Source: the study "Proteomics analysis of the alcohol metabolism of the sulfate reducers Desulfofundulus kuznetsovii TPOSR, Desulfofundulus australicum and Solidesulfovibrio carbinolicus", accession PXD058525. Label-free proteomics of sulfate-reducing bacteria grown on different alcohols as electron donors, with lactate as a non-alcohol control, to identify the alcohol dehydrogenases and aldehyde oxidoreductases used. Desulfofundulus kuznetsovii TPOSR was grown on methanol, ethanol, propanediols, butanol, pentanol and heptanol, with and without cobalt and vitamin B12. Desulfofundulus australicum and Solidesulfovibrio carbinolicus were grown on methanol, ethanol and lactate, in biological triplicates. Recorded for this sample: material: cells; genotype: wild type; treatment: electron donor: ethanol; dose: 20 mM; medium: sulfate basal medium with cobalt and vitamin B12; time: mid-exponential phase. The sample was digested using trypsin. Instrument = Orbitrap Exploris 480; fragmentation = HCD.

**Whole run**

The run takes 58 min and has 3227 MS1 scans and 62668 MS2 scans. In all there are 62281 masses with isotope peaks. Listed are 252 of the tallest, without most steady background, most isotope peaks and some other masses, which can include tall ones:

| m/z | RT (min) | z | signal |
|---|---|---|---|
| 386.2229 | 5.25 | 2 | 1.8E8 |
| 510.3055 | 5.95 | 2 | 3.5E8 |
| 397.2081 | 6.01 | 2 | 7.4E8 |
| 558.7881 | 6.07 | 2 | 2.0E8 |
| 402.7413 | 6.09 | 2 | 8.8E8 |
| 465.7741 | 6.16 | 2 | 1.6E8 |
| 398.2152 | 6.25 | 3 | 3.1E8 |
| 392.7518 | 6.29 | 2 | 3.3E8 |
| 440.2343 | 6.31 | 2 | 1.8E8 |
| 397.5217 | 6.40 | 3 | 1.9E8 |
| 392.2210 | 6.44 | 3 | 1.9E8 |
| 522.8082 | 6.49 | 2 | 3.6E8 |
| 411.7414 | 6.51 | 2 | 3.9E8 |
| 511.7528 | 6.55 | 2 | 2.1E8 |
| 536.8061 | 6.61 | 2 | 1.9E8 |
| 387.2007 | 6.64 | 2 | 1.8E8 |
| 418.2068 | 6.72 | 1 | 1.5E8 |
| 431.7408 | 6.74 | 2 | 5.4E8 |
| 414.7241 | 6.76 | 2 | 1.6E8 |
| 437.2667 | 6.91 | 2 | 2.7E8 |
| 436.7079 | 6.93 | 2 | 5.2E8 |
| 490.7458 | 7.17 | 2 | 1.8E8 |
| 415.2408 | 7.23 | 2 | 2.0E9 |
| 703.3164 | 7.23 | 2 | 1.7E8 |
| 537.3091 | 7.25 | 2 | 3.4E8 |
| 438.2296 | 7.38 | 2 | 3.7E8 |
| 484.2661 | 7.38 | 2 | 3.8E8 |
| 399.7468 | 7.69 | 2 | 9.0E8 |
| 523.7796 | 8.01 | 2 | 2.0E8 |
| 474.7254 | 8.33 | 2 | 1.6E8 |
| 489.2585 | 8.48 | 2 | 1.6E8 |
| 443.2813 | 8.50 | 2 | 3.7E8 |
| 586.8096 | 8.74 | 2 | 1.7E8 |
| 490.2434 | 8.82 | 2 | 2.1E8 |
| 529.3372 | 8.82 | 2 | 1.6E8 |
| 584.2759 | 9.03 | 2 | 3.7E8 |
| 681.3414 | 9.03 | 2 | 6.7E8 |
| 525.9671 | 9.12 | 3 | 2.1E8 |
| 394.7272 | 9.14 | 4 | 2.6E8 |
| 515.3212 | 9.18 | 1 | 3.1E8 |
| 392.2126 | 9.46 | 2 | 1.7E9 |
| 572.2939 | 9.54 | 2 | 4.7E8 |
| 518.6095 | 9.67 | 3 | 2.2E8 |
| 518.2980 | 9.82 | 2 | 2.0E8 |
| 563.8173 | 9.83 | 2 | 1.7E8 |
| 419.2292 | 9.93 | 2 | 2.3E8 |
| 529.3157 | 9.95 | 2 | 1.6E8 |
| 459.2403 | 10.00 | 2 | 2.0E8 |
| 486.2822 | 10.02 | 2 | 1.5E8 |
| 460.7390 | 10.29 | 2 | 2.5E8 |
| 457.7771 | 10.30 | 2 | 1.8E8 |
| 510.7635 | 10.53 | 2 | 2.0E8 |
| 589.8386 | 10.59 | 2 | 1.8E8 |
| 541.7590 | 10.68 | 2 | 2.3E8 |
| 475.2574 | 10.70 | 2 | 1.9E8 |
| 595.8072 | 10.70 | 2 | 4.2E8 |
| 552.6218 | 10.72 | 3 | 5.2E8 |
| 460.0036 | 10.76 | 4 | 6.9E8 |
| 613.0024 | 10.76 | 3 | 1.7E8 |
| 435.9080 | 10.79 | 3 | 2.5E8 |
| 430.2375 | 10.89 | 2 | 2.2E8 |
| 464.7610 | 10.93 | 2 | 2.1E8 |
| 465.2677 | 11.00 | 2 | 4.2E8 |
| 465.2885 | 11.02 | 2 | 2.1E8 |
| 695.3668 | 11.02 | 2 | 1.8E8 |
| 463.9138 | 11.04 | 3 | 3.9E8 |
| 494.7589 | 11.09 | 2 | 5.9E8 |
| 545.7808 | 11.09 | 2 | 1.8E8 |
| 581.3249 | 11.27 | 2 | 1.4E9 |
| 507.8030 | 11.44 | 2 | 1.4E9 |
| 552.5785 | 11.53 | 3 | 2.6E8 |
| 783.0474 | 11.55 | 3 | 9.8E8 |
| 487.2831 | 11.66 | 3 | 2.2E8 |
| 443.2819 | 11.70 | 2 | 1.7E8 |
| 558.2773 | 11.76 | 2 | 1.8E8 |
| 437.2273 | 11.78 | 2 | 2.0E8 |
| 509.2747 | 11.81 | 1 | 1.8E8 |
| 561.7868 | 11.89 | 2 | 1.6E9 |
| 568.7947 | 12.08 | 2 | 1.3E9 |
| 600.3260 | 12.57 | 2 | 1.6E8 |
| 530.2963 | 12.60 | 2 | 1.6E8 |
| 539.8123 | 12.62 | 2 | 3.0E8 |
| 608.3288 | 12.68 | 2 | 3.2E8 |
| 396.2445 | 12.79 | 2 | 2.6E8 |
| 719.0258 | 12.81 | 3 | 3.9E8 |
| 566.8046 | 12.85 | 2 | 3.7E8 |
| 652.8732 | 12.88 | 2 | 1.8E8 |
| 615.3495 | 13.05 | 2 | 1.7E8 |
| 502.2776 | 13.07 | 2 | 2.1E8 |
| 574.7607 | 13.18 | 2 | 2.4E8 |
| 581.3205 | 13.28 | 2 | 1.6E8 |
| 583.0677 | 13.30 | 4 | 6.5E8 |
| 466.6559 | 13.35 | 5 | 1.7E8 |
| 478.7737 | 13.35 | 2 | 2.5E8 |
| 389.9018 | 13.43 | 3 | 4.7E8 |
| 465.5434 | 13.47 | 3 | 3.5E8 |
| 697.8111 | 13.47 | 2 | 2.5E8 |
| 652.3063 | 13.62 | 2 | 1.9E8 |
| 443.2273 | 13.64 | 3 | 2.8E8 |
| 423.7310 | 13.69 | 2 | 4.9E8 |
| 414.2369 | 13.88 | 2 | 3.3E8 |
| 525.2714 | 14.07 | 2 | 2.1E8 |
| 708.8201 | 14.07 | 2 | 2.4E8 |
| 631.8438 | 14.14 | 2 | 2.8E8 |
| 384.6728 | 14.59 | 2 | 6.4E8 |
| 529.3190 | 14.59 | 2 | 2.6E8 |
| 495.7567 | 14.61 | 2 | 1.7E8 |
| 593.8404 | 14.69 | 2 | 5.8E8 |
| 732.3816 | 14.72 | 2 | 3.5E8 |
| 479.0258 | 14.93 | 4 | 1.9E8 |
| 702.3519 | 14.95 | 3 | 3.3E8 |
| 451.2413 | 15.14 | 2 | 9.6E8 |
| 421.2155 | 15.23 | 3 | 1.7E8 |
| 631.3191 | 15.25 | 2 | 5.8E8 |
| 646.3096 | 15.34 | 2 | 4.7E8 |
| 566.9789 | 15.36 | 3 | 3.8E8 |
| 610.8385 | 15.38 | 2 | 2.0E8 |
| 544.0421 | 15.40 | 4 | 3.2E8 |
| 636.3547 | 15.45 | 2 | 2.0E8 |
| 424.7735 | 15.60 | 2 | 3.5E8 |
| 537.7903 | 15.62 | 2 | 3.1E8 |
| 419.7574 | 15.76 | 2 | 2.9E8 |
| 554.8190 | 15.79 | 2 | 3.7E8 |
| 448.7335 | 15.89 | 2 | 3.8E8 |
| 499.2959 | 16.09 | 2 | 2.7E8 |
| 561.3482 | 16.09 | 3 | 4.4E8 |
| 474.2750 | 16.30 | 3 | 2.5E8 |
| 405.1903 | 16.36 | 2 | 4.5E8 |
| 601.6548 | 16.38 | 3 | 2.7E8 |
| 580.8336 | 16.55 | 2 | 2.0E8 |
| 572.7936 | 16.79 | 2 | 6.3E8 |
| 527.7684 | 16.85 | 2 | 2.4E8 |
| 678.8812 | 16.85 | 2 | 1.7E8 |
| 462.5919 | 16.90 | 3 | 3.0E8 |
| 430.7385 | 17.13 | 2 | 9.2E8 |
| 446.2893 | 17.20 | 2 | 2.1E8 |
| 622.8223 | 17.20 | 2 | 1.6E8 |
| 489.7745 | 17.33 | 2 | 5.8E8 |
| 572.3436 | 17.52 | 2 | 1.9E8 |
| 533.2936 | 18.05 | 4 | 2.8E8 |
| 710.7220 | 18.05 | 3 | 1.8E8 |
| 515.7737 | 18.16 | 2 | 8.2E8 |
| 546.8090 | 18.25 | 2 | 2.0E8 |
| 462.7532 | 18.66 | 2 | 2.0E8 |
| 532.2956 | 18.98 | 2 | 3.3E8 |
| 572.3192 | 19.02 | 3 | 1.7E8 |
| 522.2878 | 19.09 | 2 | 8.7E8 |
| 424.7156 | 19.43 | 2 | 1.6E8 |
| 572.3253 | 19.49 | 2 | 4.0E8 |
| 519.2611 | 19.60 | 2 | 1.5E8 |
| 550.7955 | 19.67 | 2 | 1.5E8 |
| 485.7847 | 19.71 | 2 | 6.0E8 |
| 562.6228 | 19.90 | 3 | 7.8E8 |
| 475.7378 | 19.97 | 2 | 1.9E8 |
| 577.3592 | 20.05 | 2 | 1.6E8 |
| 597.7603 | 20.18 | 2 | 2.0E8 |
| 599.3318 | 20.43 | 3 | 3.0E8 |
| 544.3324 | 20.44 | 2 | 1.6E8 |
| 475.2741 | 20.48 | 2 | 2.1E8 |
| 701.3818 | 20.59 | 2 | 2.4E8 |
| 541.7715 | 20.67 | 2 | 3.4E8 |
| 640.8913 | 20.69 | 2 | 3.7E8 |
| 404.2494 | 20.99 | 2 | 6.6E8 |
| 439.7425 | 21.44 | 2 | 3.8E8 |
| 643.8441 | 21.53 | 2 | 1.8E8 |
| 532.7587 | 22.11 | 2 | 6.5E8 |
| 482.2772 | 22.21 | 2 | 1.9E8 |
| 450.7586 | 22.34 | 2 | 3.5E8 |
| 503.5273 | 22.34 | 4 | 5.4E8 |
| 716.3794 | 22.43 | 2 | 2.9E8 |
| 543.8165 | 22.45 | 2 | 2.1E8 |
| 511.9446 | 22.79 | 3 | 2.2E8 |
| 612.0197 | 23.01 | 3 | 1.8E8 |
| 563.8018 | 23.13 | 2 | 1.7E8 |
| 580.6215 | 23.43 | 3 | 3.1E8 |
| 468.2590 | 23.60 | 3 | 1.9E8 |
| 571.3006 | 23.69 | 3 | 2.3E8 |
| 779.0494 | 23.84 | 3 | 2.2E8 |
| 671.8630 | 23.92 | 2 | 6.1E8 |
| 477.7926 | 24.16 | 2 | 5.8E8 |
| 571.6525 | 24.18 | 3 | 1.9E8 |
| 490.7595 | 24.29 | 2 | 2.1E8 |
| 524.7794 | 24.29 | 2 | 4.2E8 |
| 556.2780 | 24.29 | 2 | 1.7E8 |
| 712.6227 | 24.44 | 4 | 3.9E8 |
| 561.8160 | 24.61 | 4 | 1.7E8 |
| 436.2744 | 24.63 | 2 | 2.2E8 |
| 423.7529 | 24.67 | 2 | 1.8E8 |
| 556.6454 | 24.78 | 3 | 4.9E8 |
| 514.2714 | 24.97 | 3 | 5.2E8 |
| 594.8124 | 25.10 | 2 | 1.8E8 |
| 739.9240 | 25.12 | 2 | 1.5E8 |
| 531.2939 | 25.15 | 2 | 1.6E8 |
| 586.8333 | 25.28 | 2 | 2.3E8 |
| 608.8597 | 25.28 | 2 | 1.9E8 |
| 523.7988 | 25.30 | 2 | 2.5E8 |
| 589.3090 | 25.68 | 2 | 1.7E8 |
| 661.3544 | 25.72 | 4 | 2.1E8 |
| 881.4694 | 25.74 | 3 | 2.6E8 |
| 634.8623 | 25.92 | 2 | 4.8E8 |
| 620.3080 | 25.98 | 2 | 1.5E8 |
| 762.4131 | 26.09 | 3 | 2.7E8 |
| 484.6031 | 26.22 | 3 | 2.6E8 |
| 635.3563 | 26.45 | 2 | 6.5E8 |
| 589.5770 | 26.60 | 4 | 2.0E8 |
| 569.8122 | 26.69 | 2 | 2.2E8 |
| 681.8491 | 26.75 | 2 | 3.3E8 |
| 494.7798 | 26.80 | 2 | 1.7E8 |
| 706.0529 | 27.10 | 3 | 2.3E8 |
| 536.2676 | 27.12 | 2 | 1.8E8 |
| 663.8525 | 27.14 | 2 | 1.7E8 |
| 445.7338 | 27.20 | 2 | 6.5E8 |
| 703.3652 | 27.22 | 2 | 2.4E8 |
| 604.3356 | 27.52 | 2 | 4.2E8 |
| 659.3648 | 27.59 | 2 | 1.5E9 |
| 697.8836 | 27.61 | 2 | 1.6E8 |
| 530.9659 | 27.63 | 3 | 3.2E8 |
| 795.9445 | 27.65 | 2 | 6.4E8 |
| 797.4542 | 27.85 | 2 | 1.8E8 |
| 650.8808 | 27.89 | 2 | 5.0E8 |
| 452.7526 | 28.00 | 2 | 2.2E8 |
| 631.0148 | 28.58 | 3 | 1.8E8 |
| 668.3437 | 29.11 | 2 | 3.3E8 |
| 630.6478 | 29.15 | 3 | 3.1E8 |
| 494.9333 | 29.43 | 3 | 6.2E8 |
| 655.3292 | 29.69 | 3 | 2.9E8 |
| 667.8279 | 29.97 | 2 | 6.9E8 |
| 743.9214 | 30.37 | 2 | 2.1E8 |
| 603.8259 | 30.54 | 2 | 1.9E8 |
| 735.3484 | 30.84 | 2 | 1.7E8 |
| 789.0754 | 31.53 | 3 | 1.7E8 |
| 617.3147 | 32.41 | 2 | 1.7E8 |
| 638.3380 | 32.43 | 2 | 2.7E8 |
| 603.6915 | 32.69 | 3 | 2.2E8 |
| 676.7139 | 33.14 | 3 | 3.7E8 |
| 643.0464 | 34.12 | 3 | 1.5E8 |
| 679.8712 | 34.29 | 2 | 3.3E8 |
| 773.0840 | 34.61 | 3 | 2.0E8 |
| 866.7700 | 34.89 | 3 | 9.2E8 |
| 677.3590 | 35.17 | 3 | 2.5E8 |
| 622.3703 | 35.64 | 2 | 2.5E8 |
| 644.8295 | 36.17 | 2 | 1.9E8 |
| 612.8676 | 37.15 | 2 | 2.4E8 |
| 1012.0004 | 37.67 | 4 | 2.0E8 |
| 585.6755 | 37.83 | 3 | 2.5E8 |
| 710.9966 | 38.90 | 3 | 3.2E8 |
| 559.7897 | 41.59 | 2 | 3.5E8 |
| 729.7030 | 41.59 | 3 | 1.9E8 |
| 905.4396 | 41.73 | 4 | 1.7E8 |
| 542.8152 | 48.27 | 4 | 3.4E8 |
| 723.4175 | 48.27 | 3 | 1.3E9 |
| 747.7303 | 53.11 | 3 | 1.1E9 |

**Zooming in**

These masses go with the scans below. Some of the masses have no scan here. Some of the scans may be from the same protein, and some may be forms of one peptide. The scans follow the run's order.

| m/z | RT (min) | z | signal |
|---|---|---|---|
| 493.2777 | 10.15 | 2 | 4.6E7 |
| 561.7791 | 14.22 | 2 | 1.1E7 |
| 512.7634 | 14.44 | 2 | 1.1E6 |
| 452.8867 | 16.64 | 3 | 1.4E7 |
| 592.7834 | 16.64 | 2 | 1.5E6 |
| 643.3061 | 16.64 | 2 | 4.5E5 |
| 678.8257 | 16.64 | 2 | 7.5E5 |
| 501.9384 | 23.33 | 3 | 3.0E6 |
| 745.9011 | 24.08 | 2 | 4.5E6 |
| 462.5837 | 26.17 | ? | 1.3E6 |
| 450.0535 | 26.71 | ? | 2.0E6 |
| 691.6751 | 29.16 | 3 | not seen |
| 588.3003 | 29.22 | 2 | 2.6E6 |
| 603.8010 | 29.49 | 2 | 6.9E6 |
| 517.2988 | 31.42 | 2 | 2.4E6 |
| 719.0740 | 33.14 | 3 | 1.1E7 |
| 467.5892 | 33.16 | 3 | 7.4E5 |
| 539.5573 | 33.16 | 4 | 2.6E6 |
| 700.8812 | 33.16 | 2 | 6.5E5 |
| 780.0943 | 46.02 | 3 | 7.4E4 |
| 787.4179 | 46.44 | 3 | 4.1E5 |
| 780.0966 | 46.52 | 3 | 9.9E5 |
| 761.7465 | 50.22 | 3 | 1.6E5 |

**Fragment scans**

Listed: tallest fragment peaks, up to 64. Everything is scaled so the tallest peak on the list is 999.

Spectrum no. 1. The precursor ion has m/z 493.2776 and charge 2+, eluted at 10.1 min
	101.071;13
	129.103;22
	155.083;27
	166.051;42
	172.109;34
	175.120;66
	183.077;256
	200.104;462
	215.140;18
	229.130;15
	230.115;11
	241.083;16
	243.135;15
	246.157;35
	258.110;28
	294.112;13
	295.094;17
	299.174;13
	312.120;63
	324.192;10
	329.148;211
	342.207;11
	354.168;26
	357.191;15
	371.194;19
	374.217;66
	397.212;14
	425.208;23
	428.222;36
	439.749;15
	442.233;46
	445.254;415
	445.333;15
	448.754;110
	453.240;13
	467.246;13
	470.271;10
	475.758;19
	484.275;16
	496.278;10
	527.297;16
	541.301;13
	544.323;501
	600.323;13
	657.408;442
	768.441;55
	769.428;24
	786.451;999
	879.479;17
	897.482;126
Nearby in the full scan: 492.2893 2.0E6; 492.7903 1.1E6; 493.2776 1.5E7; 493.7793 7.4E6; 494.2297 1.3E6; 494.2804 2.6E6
Candidates, best first:
- AQELVAQAR: near certain
Annotation: 101.07 Q immonium, 172.11 a2, 175.12 y1, 183.08 b2-NH3, 200.10 b2, 215.14 int EL-CO, 229.13 y2-NH3, 230.12 int QE-CO, 243.14 int EL, 246.16 y2, 258.11 int QE, 299.17 int VAQ, 312.12 b3-NH3, 324.19 int ELV-H2O, 329.15 b3, 342.21 int ELV, 357.19 y3-NH3, 371.19 int QEL, 374.22 y3, 425.21 b4-NH3, 442.23 b4, 445.25 y4, 448.75 y8-H2O++, 484.28 parent-H2O++, 527.30 y5-NH3, 541.30 b5, 544.32 y5, 657.41 y6, 768.44 y7-H2O, 769.43 y7-NH3, 786.45 y7, 897.48 y8-NH3

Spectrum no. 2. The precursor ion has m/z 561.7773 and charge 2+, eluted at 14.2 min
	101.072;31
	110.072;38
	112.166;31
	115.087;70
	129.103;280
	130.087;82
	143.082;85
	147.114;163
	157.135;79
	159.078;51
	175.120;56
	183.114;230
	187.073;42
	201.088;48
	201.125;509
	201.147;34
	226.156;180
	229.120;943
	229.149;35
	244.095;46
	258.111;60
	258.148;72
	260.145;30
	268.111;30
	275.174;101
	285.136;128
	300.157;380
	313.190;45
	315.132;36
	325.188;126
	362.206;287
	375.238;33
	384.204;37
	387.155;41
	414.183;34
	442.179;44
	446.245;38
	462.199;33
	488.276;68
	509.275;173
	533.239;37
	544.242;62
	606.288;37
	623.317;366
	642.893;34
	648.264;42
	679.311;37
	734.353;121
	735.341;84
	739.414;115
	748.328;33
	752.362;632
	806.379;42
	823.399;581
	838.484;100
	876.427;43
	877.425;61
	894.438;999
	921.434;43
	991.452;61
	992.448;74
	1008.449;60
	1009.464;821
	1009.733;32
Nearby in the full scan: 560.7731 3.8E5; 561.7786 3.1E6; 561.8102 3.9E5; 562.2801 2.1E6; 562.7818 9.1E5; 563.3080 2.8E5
Candidates, best first:
- LDAAENFSQK: near certain
Annotation: 101.07 Q immonium, 115.09 int AA-CO, 129.10 y1-H2O, 130.09 y1-NH3, 143.08 int AA, 147.11 y1, 159.08 int DA-CO, 187.07 int DA, 201.09 int AE, 201.13 a2, 229.12 b2, 244.10 int EN, 258.11 int DAA, 258.15 y2-NH3, 275.17 y2, 300.16 b3, 315.13 int AEN, 362.21 y3, 387.16 int DAAE, 462.20 int AENF, 509.28 y4, 606.29 y5-NH3, 623.32 y5, 734.35 y6-H2O, 735.34 y6-NH3, 752.36 y6, 806.38 y7-NH3, 823.40 y7, 876.43 y8-H2O, 894.44 y8, 991.45 y9-H2O, 992.45 y9-H2O isotope, 1009.46 y9

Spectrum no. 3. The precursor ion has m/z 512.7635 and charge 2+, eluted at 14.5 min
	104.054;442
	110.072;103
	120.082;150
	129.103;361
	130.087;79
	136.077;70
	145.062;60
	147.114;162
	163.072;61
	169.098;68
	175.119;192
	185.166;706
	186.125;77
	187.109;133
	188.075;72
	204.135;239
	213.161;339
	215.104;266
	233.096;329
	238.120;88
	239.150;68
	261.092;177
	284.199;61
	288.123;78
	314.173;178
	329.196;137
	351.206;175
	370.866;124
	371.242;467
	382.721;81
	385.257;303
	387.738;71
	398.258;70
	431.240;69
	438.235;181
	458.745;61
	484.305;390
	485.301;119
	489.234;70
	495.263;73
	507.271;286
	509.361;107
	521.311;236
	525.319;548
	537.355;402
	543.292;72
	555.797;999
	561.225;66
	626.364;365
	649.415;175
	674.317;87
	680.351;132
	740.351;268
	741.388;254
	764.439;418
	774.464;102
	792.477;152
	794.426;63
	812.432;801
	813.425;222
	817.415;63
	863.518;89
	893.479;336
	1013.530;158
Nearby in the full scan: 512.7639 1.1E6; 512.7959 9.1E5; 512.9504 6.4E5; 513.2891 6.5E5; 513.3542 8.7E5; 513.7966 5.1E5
Candidates, best first:
- MEDKGIFGK: near certain
Annotation: 104.05 M immonium, 120.08 F immonium, 129.10 y1-H2O, 130.09 y1-NH3, 147.11 y1, 186.13 y2-H2O, 187.11 y2-NH3, 204.14 y2, 233.10 a2, 261.09 b2, 351.21 y3, 382.72 y7++, 438.24 y8-H2O++, 521.31 y5, 649.42 y6, 674.32 b6, 764.44 y7, 893.48 y8
Likely also present: LVADTPVPGR [z=2] - 175.12 y1, 213.16 b2, 284.20 b3, 329.20 y3, 525.32 y5, 626.36 y6, 741.39 y7, 812.43 y8

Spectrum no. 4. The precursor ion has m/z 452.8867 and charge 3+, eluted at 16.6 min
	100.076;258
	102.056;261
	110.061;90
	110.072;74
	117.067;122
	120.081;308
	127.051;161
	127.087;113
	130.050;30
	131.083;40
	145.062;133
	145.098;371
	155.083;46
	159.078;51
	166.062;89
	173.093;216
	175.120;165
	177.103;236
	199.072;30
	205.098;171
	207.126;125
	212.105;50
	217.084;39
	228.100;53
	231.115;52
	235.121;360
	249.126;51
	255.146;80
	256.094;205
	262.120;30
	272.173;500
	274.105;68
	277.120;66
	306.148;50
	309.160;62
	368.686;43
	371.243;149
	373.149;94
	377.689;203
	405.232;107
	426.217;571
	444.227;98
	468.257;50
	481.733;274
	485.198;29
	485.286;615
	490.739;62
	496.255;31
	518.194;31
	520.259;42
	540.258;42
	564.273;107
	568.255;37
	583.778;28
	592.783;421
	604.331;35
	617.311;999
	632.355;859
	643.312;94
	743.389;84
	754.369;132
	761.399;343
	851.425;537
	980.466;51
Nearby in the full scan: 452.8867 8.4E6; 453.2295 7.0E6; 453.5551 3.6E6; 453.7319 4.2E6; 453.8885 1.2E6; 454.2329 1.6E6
Candidates, best first:
- ATGFEPHPDMVR: near certain
Annotation: 102.06 E immonium, 110.07 H immonium, 120.08 F immonium, 131.08 int TG-CO, 145.10 a2, 155.08 b2-H2O, 159.08 int TG, 173.09 b2, 175.12 y1, 177.10 int GF-CO, 205.10 int GF, 207.13 int PH-CO, 212.11 b3-H2O, 235.12 int PH, 249.13 int FE-CO, 277.12 int FE, 306.15 int TGF, 309.16 y5++, 368.69 y6-H2O++, 377.69 y6++, 405.23 y3, 426.22 y7++, 481.73 y8-H2O++, 490.74 y8++, 520.26 y4, 564.27 y9++, 583.78 y10-H2O++, 592.78 y10++, 617.31 y5, 643.31 y11++, 754.37 y6, 851.43 y7, 980.47 y8
Likely also present: GSEFNVPR [z=2] - 145.06 b2, 272.17 y2, 274.11 b3, 371.24 y3, 485.29 y4, 632.36 y5, 761.40 y6

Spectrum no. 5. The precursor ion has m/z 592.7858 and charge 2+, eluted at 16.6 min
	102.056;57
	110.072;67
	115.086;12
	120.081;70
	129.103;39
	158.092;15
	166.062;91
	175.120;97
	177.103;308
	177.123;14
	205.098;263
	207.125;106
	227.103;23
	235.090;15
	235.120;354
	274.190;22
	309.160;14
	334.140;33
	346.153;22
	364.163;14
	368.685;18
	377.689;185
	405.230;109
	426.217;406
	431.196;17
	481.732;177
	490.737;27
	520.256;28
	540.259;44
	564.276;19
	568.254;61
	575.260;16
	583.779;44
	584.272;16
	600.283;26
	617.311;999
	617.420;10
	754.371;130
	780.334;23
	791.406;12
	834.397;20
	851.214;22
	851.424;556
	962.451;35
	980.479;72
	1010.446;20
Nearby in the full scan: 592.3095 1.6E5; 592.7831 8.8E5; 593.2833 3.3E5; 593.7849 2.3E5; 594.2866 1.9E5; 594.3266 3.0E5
Against scan 4, the neutral mass is about 172.08 Da lighter. The two peak together, so the shorter may have broken off the longer in the ion source. Shared peaks include that scan's y5, y5++, y6, y6++, y7, y7++, y8++ and y9++.
Candidates, best first:
- GFEPHPDMVR: near certain
Annotation: 102.06 E immonium, 110.07 H immonium, 120.08 F immonium, 158.09 y1-NH3, 175.12 y1, 177.10 a2, 205.10 b2, 207.13 int PH-CO, 227.10 int EP, 235.12 int PH, 274.19 y2, 309.16 y5++, 334.14 b3, 346.15 int EPH-H2O, 364.16 int EPH, 368.69 y6-H2O++, 377.69 y6++, 405.23 y3, 426.22 y7++, 431.20 b4, 481.73 y8-H2O++, 490.74 y8++, 520.26 y4, 540.26 a5, 564.28 y9++, 568.25 b5, 583.78 parent-H2O++, 584.27 parent-NH3++, 600.28 y5-NH3, 617.31 y5, 754.37 y6, 780.33 b7, 834.40 y7-NH3, 851.42 y7, 962.45 y8-H2O, 1010.45 b9

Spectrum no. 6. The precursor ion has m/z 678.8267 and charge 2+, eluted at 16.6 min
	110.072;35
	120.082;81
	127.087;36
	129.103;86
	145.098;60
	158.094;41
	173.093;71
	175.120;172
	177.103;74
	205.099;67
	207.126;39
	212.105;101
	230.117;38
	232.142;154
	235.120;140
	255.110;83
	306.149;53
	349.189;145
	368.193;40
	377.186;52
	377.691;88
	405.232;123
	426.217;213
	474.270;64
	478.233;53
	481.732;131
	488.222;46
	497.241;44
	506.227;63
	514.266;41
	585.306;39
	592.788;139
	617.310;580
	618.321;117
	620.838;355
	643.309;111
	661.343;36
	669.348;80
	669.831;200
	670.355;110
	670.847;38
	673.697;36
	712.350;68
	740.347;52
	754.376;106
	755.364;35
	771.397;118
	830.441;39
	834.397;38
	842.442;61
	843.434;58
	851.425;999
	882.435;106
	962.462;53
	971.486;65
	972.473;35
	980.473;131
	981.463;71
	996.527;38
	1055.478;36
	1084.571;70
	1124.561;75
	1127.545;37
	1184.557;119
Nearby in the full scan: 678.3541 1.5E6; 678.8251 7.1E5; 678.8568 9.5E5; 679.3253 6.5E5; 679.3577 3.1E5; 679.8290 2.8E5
Same neutral mass as scan 4, at another charge and at about the same time. The peaks in common include that scan's y5, y6, y6++, y7, y7++, y8, y10++ and y11++.
Candidates, best first:
- ATGFEPHPDMVR: near certain
Annotation: 110.07 H immonium, 120.08 F immonium, 145.10 a2, 158.09 y1-NH3, 173.09 b2, 175.12 y1, 177.10 int GF-CO, 205.10 int GF, 207.13 int PH-CO, 212.11 b3-H2O, 230.12 b3, 235.12 int PH, 306.15 int TGF, 349.19 a4, 377.19 b4, 377.69 y6++, 405.23 y3, 426.22 y7++, 478.23 a5, 481.73 y8-H2O++, 488.22 b5-H2O, 506.23 b5, 592.79 y10++, 617.31 y5, 643.31 y11++, 669.83 parent-H2O++, 712.35 a7, 740.35 b7, 754.38 y6, 834.40 y7-NH3, 851.43 y7, 962.46 y8-H2O, 980.47 y8, 1127.55 y9, 1184.56 y10

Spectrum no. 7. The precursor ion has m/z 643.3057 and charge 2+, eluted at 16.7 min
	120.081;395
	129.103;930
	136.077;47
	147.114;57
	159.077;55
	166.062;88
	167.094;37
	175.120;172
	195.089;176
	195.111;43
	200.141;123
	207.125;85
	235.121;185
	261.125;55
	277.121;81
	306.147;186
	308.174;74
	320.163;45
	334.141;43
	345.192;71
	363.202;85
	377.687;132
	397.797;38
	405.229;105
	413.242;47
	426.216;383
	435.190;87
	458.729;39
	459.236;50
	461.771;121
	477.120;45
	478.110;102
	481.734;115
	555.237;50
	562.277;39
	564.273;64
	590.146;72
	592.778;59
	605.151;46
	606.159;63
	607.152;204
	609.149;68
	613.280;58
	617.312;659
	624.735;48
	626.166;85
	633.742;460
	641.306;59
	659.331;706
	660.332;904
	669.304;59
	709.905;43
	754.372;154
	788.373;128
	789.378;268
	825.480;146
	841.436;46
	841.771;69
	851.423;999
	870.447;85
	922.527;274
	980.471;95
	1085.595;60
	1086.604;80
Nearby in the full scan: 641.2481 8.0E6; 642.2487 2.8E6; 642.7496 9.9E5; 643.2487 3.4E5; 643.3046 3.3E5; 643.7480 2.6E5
Relative to scan 4, the neutral mass is about 71.04 Da lighter. The two peak together, so the shorter may have broken off the longer in the ion source. Shared peaks include scan 4's y5, y6, y6++, y7, y7++, y8, y9++ and y10++.
Candidates, best first:
- TGFEPHPDMVR: near certain
Annotation: 120.08 F immonium, 159.08 b2, 175.12 y1, 306.15 b3, 334.14 int GFE, 377.69 y6++, 405.23 y3, 426.22 y7++, 435.19 b4, 481.73 y8-H2O++, 564.27 y9++, 592.78 y10++, 617.31 y5, 641.31 a6, 669.30 b6, 754.37 y6, 851.42 y7, 980.47 y8

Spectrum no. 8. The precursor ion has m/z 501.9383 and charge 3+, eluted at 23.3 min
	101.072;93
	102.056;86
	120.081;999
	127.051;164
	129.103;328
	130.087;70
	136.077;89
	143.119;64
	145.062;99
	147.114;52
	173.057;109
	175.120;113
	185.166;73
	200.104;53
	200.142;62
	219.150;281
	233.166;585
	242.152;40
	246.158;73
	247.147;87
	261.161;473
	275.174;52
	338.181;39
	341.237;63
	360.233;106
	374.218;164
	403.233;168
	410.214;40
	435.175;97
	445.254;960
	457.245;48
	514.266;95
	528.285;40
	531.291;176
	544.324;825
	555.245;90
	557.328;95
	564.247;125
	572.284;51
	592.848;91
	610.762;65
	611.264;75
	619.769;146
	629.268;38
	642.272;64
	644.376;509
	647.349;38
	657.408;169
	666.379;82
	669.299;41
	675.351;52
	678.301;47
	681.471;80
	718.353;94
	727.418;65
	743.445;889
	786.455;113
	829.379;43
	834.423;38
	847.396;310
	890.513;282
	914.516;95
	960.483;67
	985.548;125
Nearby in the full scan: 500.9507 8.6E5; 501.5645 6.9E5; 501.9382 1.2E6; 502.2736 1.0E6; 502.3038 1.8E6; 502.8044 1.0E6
Against scan 1, this peptide measures about 518.25 Da heavier. Recurring here: that scan's y1, y2, y3, y4, y5, y6 and y7. Moved by the same mass: scan 1's b2 to 718.35 (b7 here), b3 to 847.40 (b8 here), b4 to 960.48 (b9 here).
Candidates, best first:
- GDFAKAQELVAQAR: near certain
Annotation: 101.07 Q immonium, 102.06 E immonium, 120.08 F immonium, 145.06 a2, 173.06 b2, 175.12 y1, 200.10 int AQ, 200.14 int AK, 246.16 y2, 374.22 y3, 445.25 y4, 457.25 int KAQE, 544.32 y5, 557.33 y10++, 572.28 b6-H2O, 592.85 y11++, 657.41 y6, 666.38 y12++, 718.35 b7, 786.46 y7, 829.38 b8-H2O, 847.40 b8, 914.52 y8, 960.48 b9, 985.55 y9
Likely also present: IFVLQGAAGK [z=2] - 147.11 y1, 261.16 b2, 275.17 y3, 360.23 b3, 403.23 y5, 531.29 y6, 644.38 y7, 743.45 y8, 890.51 y9

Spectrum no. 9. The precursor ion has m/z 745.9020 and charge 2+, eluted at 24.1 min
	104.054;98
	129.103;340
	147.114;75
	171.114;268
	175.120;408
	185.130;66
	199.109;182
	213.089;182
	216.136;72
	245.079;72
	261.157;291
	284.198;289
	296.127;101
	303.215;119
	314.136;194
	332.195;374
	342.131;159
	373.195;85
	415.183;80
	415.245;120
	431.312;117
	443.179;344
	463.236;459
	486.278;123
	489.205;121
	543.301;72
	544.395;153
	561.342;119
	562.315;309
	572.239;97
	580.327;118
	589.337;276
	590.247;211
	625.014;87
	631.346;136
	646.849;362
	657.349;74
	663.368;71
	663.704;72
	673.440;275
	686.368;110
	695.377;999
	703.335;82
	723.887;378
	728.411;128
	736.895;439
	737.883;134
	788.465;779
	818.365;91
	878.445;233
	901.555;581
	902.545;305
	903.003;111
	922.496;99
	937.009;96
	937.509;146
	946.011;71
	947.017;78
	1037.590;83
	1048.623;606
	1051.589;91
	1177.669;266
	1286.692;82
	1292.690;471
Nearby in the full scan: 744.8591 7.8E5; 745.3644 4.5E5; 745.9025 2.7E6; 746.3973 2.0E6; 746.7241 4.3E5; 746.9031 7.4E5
Candidates, best first:
- TPDEFIDELKKR: near certain
Annotation: 171.11 a2, 175.12 y1, 199.11 b2, 213.09 int PD, 245.08 int DE, 296.13 b3-H2O, 303.22 y2, 314.14 b3, 342.13 int PDE, 415.18 a4, 431.31 y3, 443.18 b4, 489.21 int PDEF, 544.40 y4, 572.24 b5-H2O, 580.33 y9-H2O++, 589.34 y9++, 590.25 b5, 646.85 y10++, 673.44 y5, 686.37 y11-H2O++, 695.38 y11++, 703.34 b6, 736.90 parent-H2O++, 788.47 y6, 818.37 b7, 901.56 y7, 1048.62 y8, 1177.67 y9, 1292.69 y10

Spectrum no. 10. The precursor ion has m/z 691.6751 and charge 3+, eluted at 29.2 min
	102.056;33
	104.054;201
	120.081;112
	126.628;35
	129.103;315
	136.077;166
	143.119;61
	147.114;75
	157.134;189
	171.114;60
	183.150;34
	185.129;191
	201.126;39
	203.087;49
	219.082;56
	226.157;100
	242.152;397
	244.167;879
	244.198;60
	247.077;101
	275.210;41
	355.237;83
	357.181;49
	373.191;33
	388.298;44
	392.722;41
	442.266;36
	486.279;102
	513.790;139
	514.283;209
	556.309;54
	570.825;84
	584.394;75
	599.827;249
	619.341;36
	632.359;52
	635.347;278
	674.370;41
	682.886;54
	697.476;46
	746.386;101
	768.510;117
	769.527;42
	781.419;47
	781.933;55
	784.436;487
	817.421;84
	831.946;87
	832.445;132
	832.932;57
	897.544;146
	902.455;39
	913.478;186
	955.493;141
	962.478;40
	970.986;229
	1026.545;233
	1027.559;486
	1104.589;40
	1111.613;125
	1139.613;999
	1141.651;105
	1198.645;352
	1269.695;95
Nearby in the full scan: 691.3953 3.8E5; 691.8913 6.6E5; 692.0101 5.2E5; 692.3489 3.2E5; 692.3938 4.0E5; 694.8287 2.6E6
Candidates, best first:
- MDYTARTPDEFIDELKK picked at isotope +1: very likely
Annotation: 102.06 E immonium, 104.05 M immonium, 120.08 F immonium, 129.10 y1-H2O, 136.08 Y immonium, 147.11 y1, 219.08 a2, 247.08 b2, 275.21 y2, 388.30 y3, 781.42 y13++, 831.95 y14++, 832.45 y14++ isotope, 913.48 y15++, 962.48 y16-NH3++, 970.99 y16++

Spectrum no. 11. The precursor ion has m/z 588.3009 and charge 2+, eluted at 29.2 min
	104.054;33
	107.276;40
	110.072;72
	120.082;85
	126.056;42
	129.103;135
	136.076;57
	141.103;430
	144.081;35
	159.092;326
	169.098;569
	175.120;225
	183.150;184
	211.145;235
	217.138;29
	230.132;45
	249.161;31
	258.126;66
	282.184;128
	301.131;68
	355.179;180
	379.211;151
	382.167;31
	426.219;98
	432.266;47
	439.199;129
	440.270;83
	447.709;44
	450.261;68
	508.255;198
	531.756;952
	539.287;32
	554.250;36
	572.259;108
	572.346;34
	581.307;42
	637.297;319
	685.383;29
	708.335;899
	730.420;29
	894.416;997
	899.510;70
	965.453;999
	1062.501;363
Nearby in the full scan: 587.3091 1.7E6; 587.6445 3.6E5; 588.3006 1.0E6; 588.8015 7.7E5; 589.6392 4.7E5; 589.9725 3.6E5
Candidates, best first:
- IPAWAEEGFR: near certain
Annotation: 120.08 F immonium, 141.10 int PA-CO, 159.09 W immonium, 169.10 int PA, 175.12 y1, 183.15 a2, 211.15 b2, 230.13 int AW-CO, 258.13 int AW, 282.18 b3, 355.18 int PAW, 379.21 y3, 426.22 int PAWA, 439.20 y7-NH3++, 447.71 y7++, 508.26 y4, 531.76 y9++, 637.30 y5, 708.34 y6, 894.42 y7, 965.45 y8, 1062.50 y9

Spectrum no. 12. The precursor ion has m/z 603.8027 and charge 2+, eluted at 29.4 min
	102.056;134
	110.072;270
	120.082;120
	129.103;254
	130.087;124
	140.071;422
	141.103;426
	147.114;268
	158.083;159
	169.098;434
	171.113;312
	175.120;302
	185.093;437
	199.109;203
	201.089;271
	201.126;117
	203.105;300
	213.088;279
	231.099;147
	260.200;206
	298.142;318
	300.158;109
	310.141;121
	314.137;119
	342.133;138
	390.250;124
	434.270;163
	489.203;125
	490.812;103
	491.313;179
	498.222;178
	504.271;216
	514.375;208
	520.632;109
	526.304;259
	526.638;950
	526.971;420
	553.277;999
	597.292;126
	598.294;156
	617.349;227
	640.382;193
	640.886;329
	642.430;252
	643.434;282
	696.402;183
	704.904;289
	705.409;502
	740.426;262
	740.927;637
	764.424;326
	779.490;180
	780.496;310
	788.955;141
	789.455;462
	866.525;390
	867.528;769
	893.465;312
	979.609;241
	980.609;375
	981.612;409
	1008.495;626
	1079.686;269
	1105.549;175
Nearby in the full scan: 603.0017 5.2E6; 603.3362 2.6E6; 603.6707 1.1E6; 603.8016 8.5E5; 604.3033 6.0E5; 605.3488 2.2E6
Against scan 9, the neutral mass is about 284.20 Da lighter. Recurring here: that scan's b2 and b3. Shifted by that mass: scan 9's y3 to 147.11 (y1 here), y4 to 260.20 (y2 here), y6 to 504.27 (y4 here), y7 to 617.35 (y5 here), y8 to 764.42 (y6 here).
Candidates, best first:
- TPDEFIDELK: near certain
Annotation: 102.06 E immonium, 120.08 F immonium, 129.10 y1-H2O, 130.09 y1-NH3, 147.11 y1, 171.11 a2, 199.11 b2, 260.20 y2, 314.14 b3, 342.13 int PDE, 489.20 int PDEF, 504.27 y4, 553.28 y9++, 617.35 y5, 764.42 y6, 893.47 y7, 1008.50 y8, 1105.55 y9
Likely also present: ETPAEAEVISHQLLLR [z=3] - 175.12 y1, 231.10 b2, 514.38 y4, 642.43 y5, 779.49 y6, 866.53 y7, 979.61 y8

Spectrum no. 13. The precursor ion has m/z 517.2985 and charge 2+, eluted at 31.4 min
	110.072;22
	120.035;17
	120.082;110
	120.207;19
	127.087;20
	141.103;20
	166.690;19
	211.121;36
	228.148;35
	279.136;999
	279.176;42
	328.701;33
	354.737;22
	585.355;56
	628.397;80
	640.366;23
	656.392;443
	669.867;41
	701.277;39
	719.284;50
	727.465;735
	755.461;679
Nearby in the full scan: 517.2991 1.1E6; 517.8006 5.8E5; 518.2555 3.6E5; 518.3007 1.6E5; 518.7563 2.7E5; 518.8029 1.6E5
Candidates, best first:
- ARPLFAVPY: near certain
Annotation: 120.08 F immonium, 211.12 b2-NH3, 228.15 b2, 279.14 y2, 328.70 b6++, 585.36 b5, 628.40 a6, 656.39 b6, 727.47 a7, 755.46 b7

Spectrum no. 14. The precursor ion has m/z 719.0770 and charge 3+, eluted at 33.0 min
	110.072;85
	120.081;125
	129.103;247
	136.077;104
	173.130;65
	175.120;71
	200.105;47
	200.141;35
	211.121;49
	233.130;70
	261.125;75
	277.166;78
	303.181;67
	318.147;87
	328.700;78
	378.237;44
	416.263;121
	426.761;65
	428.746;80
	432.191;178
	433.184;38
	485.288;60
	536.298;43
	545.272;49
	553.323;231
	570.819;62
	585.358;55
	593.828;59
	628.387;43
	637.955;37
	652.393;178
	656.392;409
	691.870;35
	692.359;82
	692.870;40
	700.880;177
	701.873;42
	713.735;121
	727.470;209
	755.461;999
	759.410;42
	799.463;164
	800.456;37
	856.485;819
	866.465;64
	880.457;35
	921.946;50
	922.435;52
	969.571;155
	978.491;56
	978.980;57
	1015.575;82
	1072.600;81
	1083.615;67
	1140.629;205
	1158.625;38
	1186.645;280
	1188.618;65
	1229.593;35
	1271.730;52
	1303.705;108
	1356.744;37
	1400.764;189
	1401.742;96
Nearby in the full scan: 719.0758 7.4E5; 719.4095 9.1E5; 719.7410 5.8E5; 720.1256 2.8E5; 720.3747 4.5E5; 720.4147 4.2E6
Against scan 13, this peptide measures about 1121.63 Da heavier. The peaks in common include that scan's b5, b6, b6++ and b7. Moved by the same mass: scan 13's y2 to 1400.76 (y12 here).
Candidates, best first:
- ARPLFAVPYGNIGFVHLQR: near certain
Annotation: 110.07 H immonium, 120.08 F immonium, 136.08 Y immonium, 175.12 y1, 211.12 b2-NH3, 233.13 int PY-CO, 261.13 int PY, 277.17 y4++, 303.18 y2, 318.15 int PYG, 328.70 b6++, 378.24 b7++, 416.26 y3, 426.76 b8++, 428.75 y7++, 432.19 int PYGN, 485.29 y8++, 536.30 y4-NH3, 545.27 int PYGNI, 553.32 y4, 570.82 y10++, 585.36 b5, 593.83 b11++, 652.39 y5, 656.39 b6, 692.36 y12-NH3++, 700.88 y12++, 727.47 a7, 755.46 b7, 799.46 y6, 856.49 y7, 969.57 y8, 1015.58 b9, 1072.60 b10, 1083.62 y9, 1140.63 y10, 1186.65 b11, 1303.71 y11, 1356.74 b13, 1400.76 y12

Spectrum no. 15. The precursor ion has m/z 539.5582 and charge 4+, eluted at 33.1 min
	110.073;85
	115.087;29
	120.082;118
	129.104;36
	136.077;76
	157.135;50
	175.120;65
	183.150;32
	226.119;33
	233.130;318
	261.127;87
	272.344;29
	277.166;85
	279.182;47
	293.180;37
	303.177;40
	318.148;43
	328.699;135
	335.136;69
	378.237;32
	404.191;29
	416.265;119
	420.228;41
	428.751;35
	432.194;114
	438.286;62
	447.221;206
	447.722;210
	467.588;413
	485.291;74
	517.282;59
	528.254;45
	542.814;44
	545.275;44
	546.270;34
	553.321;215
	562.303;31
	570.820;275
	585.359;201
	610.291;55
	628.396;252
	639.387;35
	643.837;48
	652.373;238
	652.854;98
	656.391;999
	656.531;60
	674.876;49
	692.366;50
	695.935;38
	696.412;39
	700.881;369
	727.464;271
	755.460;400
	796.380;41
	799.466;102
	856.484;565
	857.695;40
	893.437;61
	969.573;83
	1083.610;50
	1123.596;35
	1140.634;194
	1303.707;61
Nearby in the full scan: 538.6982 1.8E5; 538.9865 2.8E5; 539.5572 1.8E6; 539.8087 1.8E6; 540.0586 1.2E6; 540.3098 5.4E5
Same neutral mass as scan 14, at another charge and at about the same time. Recurring here: that scan's y7++, y8, y8++, y9, y10, y10++, y11 and y12++.
Candidates, best first:
- ARPLFAVPYGNIGFVHLQR: near certain
Annotation: 110.07 H immonium, 120.08 F immonium, 136.08 Y immonium, 175.12 y1, 233.13 int PY-CO, 261.13 int PY, 277.17 y4++, 293.18 b5++, 303.18 y2, 318.15 int PYG, 328.70 b6++, 335.14 int YGN, 378.24 b7++, 416.27 y3, 420.23 y7-NH3++, 428.75 y7++, 432.19 int PYGN, 438.29 b4, 467.59 y12+++, 485.29 y8++, 545.28 int PYGNI, 553.32 y4, 562.30 y10-NH3++, 570.82 y10++, 585.36 b5, 628.40 a6, 643.84 y11-NH3++, 656.39 b6, 692.37 y12-NH3++, 700.88 y12++, 727.46 a7, 755.46 b7, 799.47 y6, 856.48 y7, 969.57 y8, 1083.61 y9, 1123.60 y10-NH3, 1140.63 y10, 1303.71 y11

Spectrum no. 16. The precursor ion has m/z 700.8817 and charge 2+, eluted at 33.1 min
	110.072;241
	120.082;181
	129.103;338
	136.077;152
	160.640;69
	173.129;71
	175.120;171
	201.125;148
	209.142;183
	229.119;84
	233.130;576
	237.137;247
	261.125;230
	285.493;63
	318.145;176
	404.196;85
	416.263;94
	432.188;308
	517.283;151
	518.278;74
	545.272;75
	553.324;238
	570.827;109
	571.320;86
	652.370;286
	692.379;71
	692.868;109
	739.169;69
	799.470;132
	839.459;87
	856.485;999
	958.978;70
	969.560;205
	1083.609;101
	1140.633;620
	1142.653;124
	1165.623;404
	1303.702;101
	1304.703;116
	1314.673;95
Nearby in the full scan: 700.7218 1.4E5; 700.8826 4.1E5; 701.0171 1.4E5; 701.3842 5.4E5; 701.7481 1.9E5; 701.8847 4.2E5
Against scan 15, the neutral mass is about 754.45 Da lighter. The two peak together, so the shorter may have broken off the longer in the ion source. Recurring here: scan 15's y4, y6, y7, y8, y9, y10, y10++ and y11.
Candidates, best first:
- PYGNIGFVHLQR: near certain
Annotation: 110.07 H immonium, 120.08 F immonium, 136.08 Y immonium, 175.12 y1, 209.14 int VH-CO, 233.13 a2, 237.14 int VH, 261.13 b2, 318.15 b3, 404.20 a4, 416.26 y3, 432.19 b4, 517.28 a5, 545.27 b5, 553.32 y4, 570.83 y10++, 692.38 parent-NH3++, 799.47 y6, 839.46 y7-NH3, 856.49 y7, 969.56 y8, 1083.61 y9, 1140.63 y10, 1303.70 y11, 1304.70 y11 isotope

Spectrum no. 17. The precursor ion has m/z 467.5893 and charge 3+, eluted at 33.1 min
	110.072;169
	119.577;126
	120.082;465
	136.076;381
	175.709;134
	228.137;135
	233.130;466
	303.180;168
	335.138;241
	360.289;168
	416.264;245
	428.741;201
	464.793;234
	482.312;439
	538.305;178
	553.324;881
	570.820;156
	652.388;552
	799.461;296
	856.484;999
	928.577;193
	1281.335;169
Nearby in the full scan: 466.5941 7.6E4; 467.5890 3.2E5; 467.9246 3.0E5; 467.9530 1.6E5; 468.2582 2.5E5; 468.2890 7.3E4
The same neutral mass as scan 16, in a different charge state and at about the same time. Shared peaks include scan 16's y3, y4, y6, y7 and y10++.
Candidates, best first:
- PYGNIGFVHLQR: near certain
Annotation: 110.07 H immonium, 120.08 F immonium, 136.08 Y immonium, 228.14 int NI, 233.13 a2, 303.18 y2, 335.14 int YGN, 416.26 y3, 428.74 y7++, 553.32 y4, 570.82 y10++, 652.39 y5, 799.46 y6, 856.48 y7

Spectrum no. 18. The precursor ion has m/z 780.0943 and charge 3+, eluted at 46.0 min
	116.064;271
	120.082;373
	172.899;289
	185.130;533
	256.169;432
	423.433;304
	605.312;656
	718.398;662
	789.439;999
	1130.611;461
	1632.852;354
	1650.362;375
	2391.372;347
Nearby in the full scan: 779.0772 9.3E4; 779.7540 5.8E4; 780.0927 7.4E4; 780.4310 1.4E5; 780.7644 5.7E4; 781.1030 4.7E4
Candidates, best first:
- ALAIEPQFGPAINNLALVAMER: very likely
Annotation: 120.08 F immonium, 185.13 b2, 256.17 b3, 605.31 y5, 718.40 y6, 789.44 y7, 1130.61 y10

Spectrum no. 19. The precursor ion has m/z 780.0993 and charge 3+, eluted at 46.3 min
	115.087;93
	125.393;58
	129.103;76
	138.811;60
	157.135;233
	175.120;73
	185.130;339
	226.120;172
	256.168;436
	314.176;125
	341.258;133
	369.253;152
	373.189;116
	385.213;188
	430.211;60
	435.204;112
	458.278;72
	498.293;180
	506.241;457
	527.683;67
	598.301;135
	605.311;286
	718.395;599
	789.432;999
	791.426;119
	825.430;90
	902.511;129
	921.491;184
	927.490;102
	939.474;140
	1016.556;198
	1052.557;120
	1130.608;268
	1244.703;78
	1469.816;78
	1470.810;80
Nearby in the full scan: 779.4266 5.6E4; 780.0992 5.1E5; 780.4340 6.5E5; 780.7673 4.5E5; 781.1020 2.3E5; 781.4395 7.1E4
The same precursor as scan 18 and at about the same time. Shared peaks include that scan's b2, b3, y5, y6, y7 and y10.
Candidates, best first:
- ALAIEPQFGPAINNLALVAMER: near certain
Annotation: 157.14 a2, 175.12 y1, 185.13 b2, 226.12 int PQ, 256.17 b3, 341.26 a4, 369.25 b4, 373.19 int PQF, 430.21 int PQFG, 435.20 y3, 498.29 b5, 506.24 y4, 598.30 int PQFGPA, 605.31 y5, 718.40 y6, 789.43 y7, 902.51 y8, 927.49 b9, 1016.56 y9, 1130.61 y10

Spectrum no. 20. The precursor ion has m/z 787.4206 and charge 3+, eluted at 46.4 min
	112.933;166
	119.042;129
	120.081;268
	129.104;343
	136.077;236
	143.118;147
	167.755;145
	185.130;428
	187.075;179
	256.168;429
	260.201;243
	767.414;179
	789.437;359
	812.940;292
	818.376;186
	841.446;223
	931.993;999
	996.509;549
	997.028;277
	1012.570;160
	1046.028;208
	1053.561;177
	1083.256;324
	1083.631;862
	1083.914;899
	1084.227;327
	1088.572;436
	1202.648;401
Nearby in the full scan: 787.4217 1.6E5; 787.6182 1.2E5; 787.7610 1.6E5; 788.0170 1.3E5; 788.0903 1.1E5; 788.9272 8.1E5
Candidates, best first: no reliable match

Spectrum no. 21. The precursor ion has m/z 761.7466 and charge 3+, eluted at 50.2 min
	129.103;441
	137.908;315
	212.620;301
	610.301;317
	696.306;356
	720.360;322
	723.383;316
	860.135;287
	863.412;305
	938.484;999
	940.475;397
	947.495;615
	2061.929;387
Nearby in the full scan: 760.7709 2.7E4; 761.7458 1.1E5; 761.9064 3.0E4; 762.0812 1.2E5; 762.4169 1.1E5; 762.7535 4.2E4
Candidates, best first:
- IDEKYVQALATLGSALFMQGK: toss-up
Annotation: 129.10 y1-H2O, 610.30 y5, 723.38 y6, 938.48 y9, 947.50 b8

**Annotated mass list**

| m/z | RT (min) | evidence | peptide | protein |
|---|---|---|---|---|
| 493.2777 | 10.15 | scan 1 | AQELVAQAR | Uncharacterized protein (A0A4P6HMB9) |
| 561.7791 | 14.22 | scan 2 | LDAAENFSQK | Uncharacterized protein (A0A4P6HMB9) |
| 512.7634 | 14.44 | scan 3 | MEDKGIFGK | Putative sulfate exporter family transporter (A0A4P6HJC9) |
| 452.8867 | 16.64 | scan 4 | ATGFEPHPDMVR | Uncharacterized protein (A0A4P6HMB9) |
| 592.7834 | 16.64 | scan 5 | GFEPHPDMVR | Uncharacterized protein (A0A4P6HMB9) |
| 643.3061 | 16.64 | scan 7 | TGFEPHPDMVR | Uncharacterized protein (A0A4P6HMB9) |
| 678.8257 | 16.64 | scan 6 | ATGFEPHPDMVR | Uncharacterized protein (A0A4P6HMB9) |
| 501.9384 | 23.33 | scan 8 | GDFAKAQELVAQAR | Uncharacterized protein (A0A4P6HMB9) |
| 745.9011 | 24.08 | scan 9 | TPDEFIDELKKR | Uncharacterized protein (A0A4P6HMB9) |
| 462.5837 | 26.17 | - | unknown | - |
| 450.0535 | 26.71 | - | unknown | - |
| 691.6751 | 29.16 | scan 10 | MDYTARTPDEFIDELKK picked at isotope +1 | Uncharacterized protein (A0A4P6HMB9) |
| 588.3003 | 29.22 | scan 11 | IPAWAEEGFR | Putative sulfate exporter family transporter (A0A4P6HJC9) |
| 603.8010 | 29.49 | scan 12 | TPDEFIDELK | Uncharacterized protein (A0A4P6HMB9) |
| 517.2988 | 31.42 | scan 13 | ARPLFAVPY | Uncharacterized protein (A0A4P6HMB9) |
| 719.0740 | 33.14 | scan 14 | ARPLFAVPYGNIGFVHLQR | Uncharacterized protein (A0A4P6HMB9) |
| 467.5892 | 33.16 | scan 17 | PYGNIGFVHLQR | Uncharacterized protein (A0A4P6HMB9) |
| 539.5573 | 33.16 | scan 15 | ARPLFAVPYGNIGFVHLQR | Uncharacterized protein (A0A4P6HMB9) |
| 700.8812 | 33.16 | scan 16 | PYGNIGFVHLQR | Uncharacterized protein (A0A4P6HMB9) |
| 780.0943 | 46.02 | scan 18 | ALAIEPQFGPAINNLALVAMER | Uncharacterized protein (A0A4P6HMB9) |
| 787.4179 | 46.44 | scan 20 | unknown | - |
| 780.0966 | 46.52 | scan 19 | ALAIEPQFGPAINNLALVAMER | Uncharacterized protein (A0A4P6HMB9) |
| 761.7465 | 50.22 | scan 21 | IDEKYVQALATLGSALFMQGK (uncertain) | Uncharacterized protein (A0A4P6HMB9), if the peptide is right |

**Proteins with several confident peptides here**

- Scans 1, 2, 4, 5, 6, 7, 8, 9, 10, 12, 13, 14, 15, 16, 17, 18 and 19: 13 peptides of Uncharacterized protein (C3Y92_02875, A0A4P6HMB9, Solidesulfovibrio carbinolicus). These scans cover residues 1-18, 89-107 and 144-201 of its 209 residues. Scan 21 may belong here too.
- Scans 3 and 11: 2 peptides of Putative sulfate exporter family transporter (C3Y92_05340, A0A4P6HJC9, Solidesulfovibrio carbinolicus). These scans cover residues 1-9 and 75-84 of its 369 residues.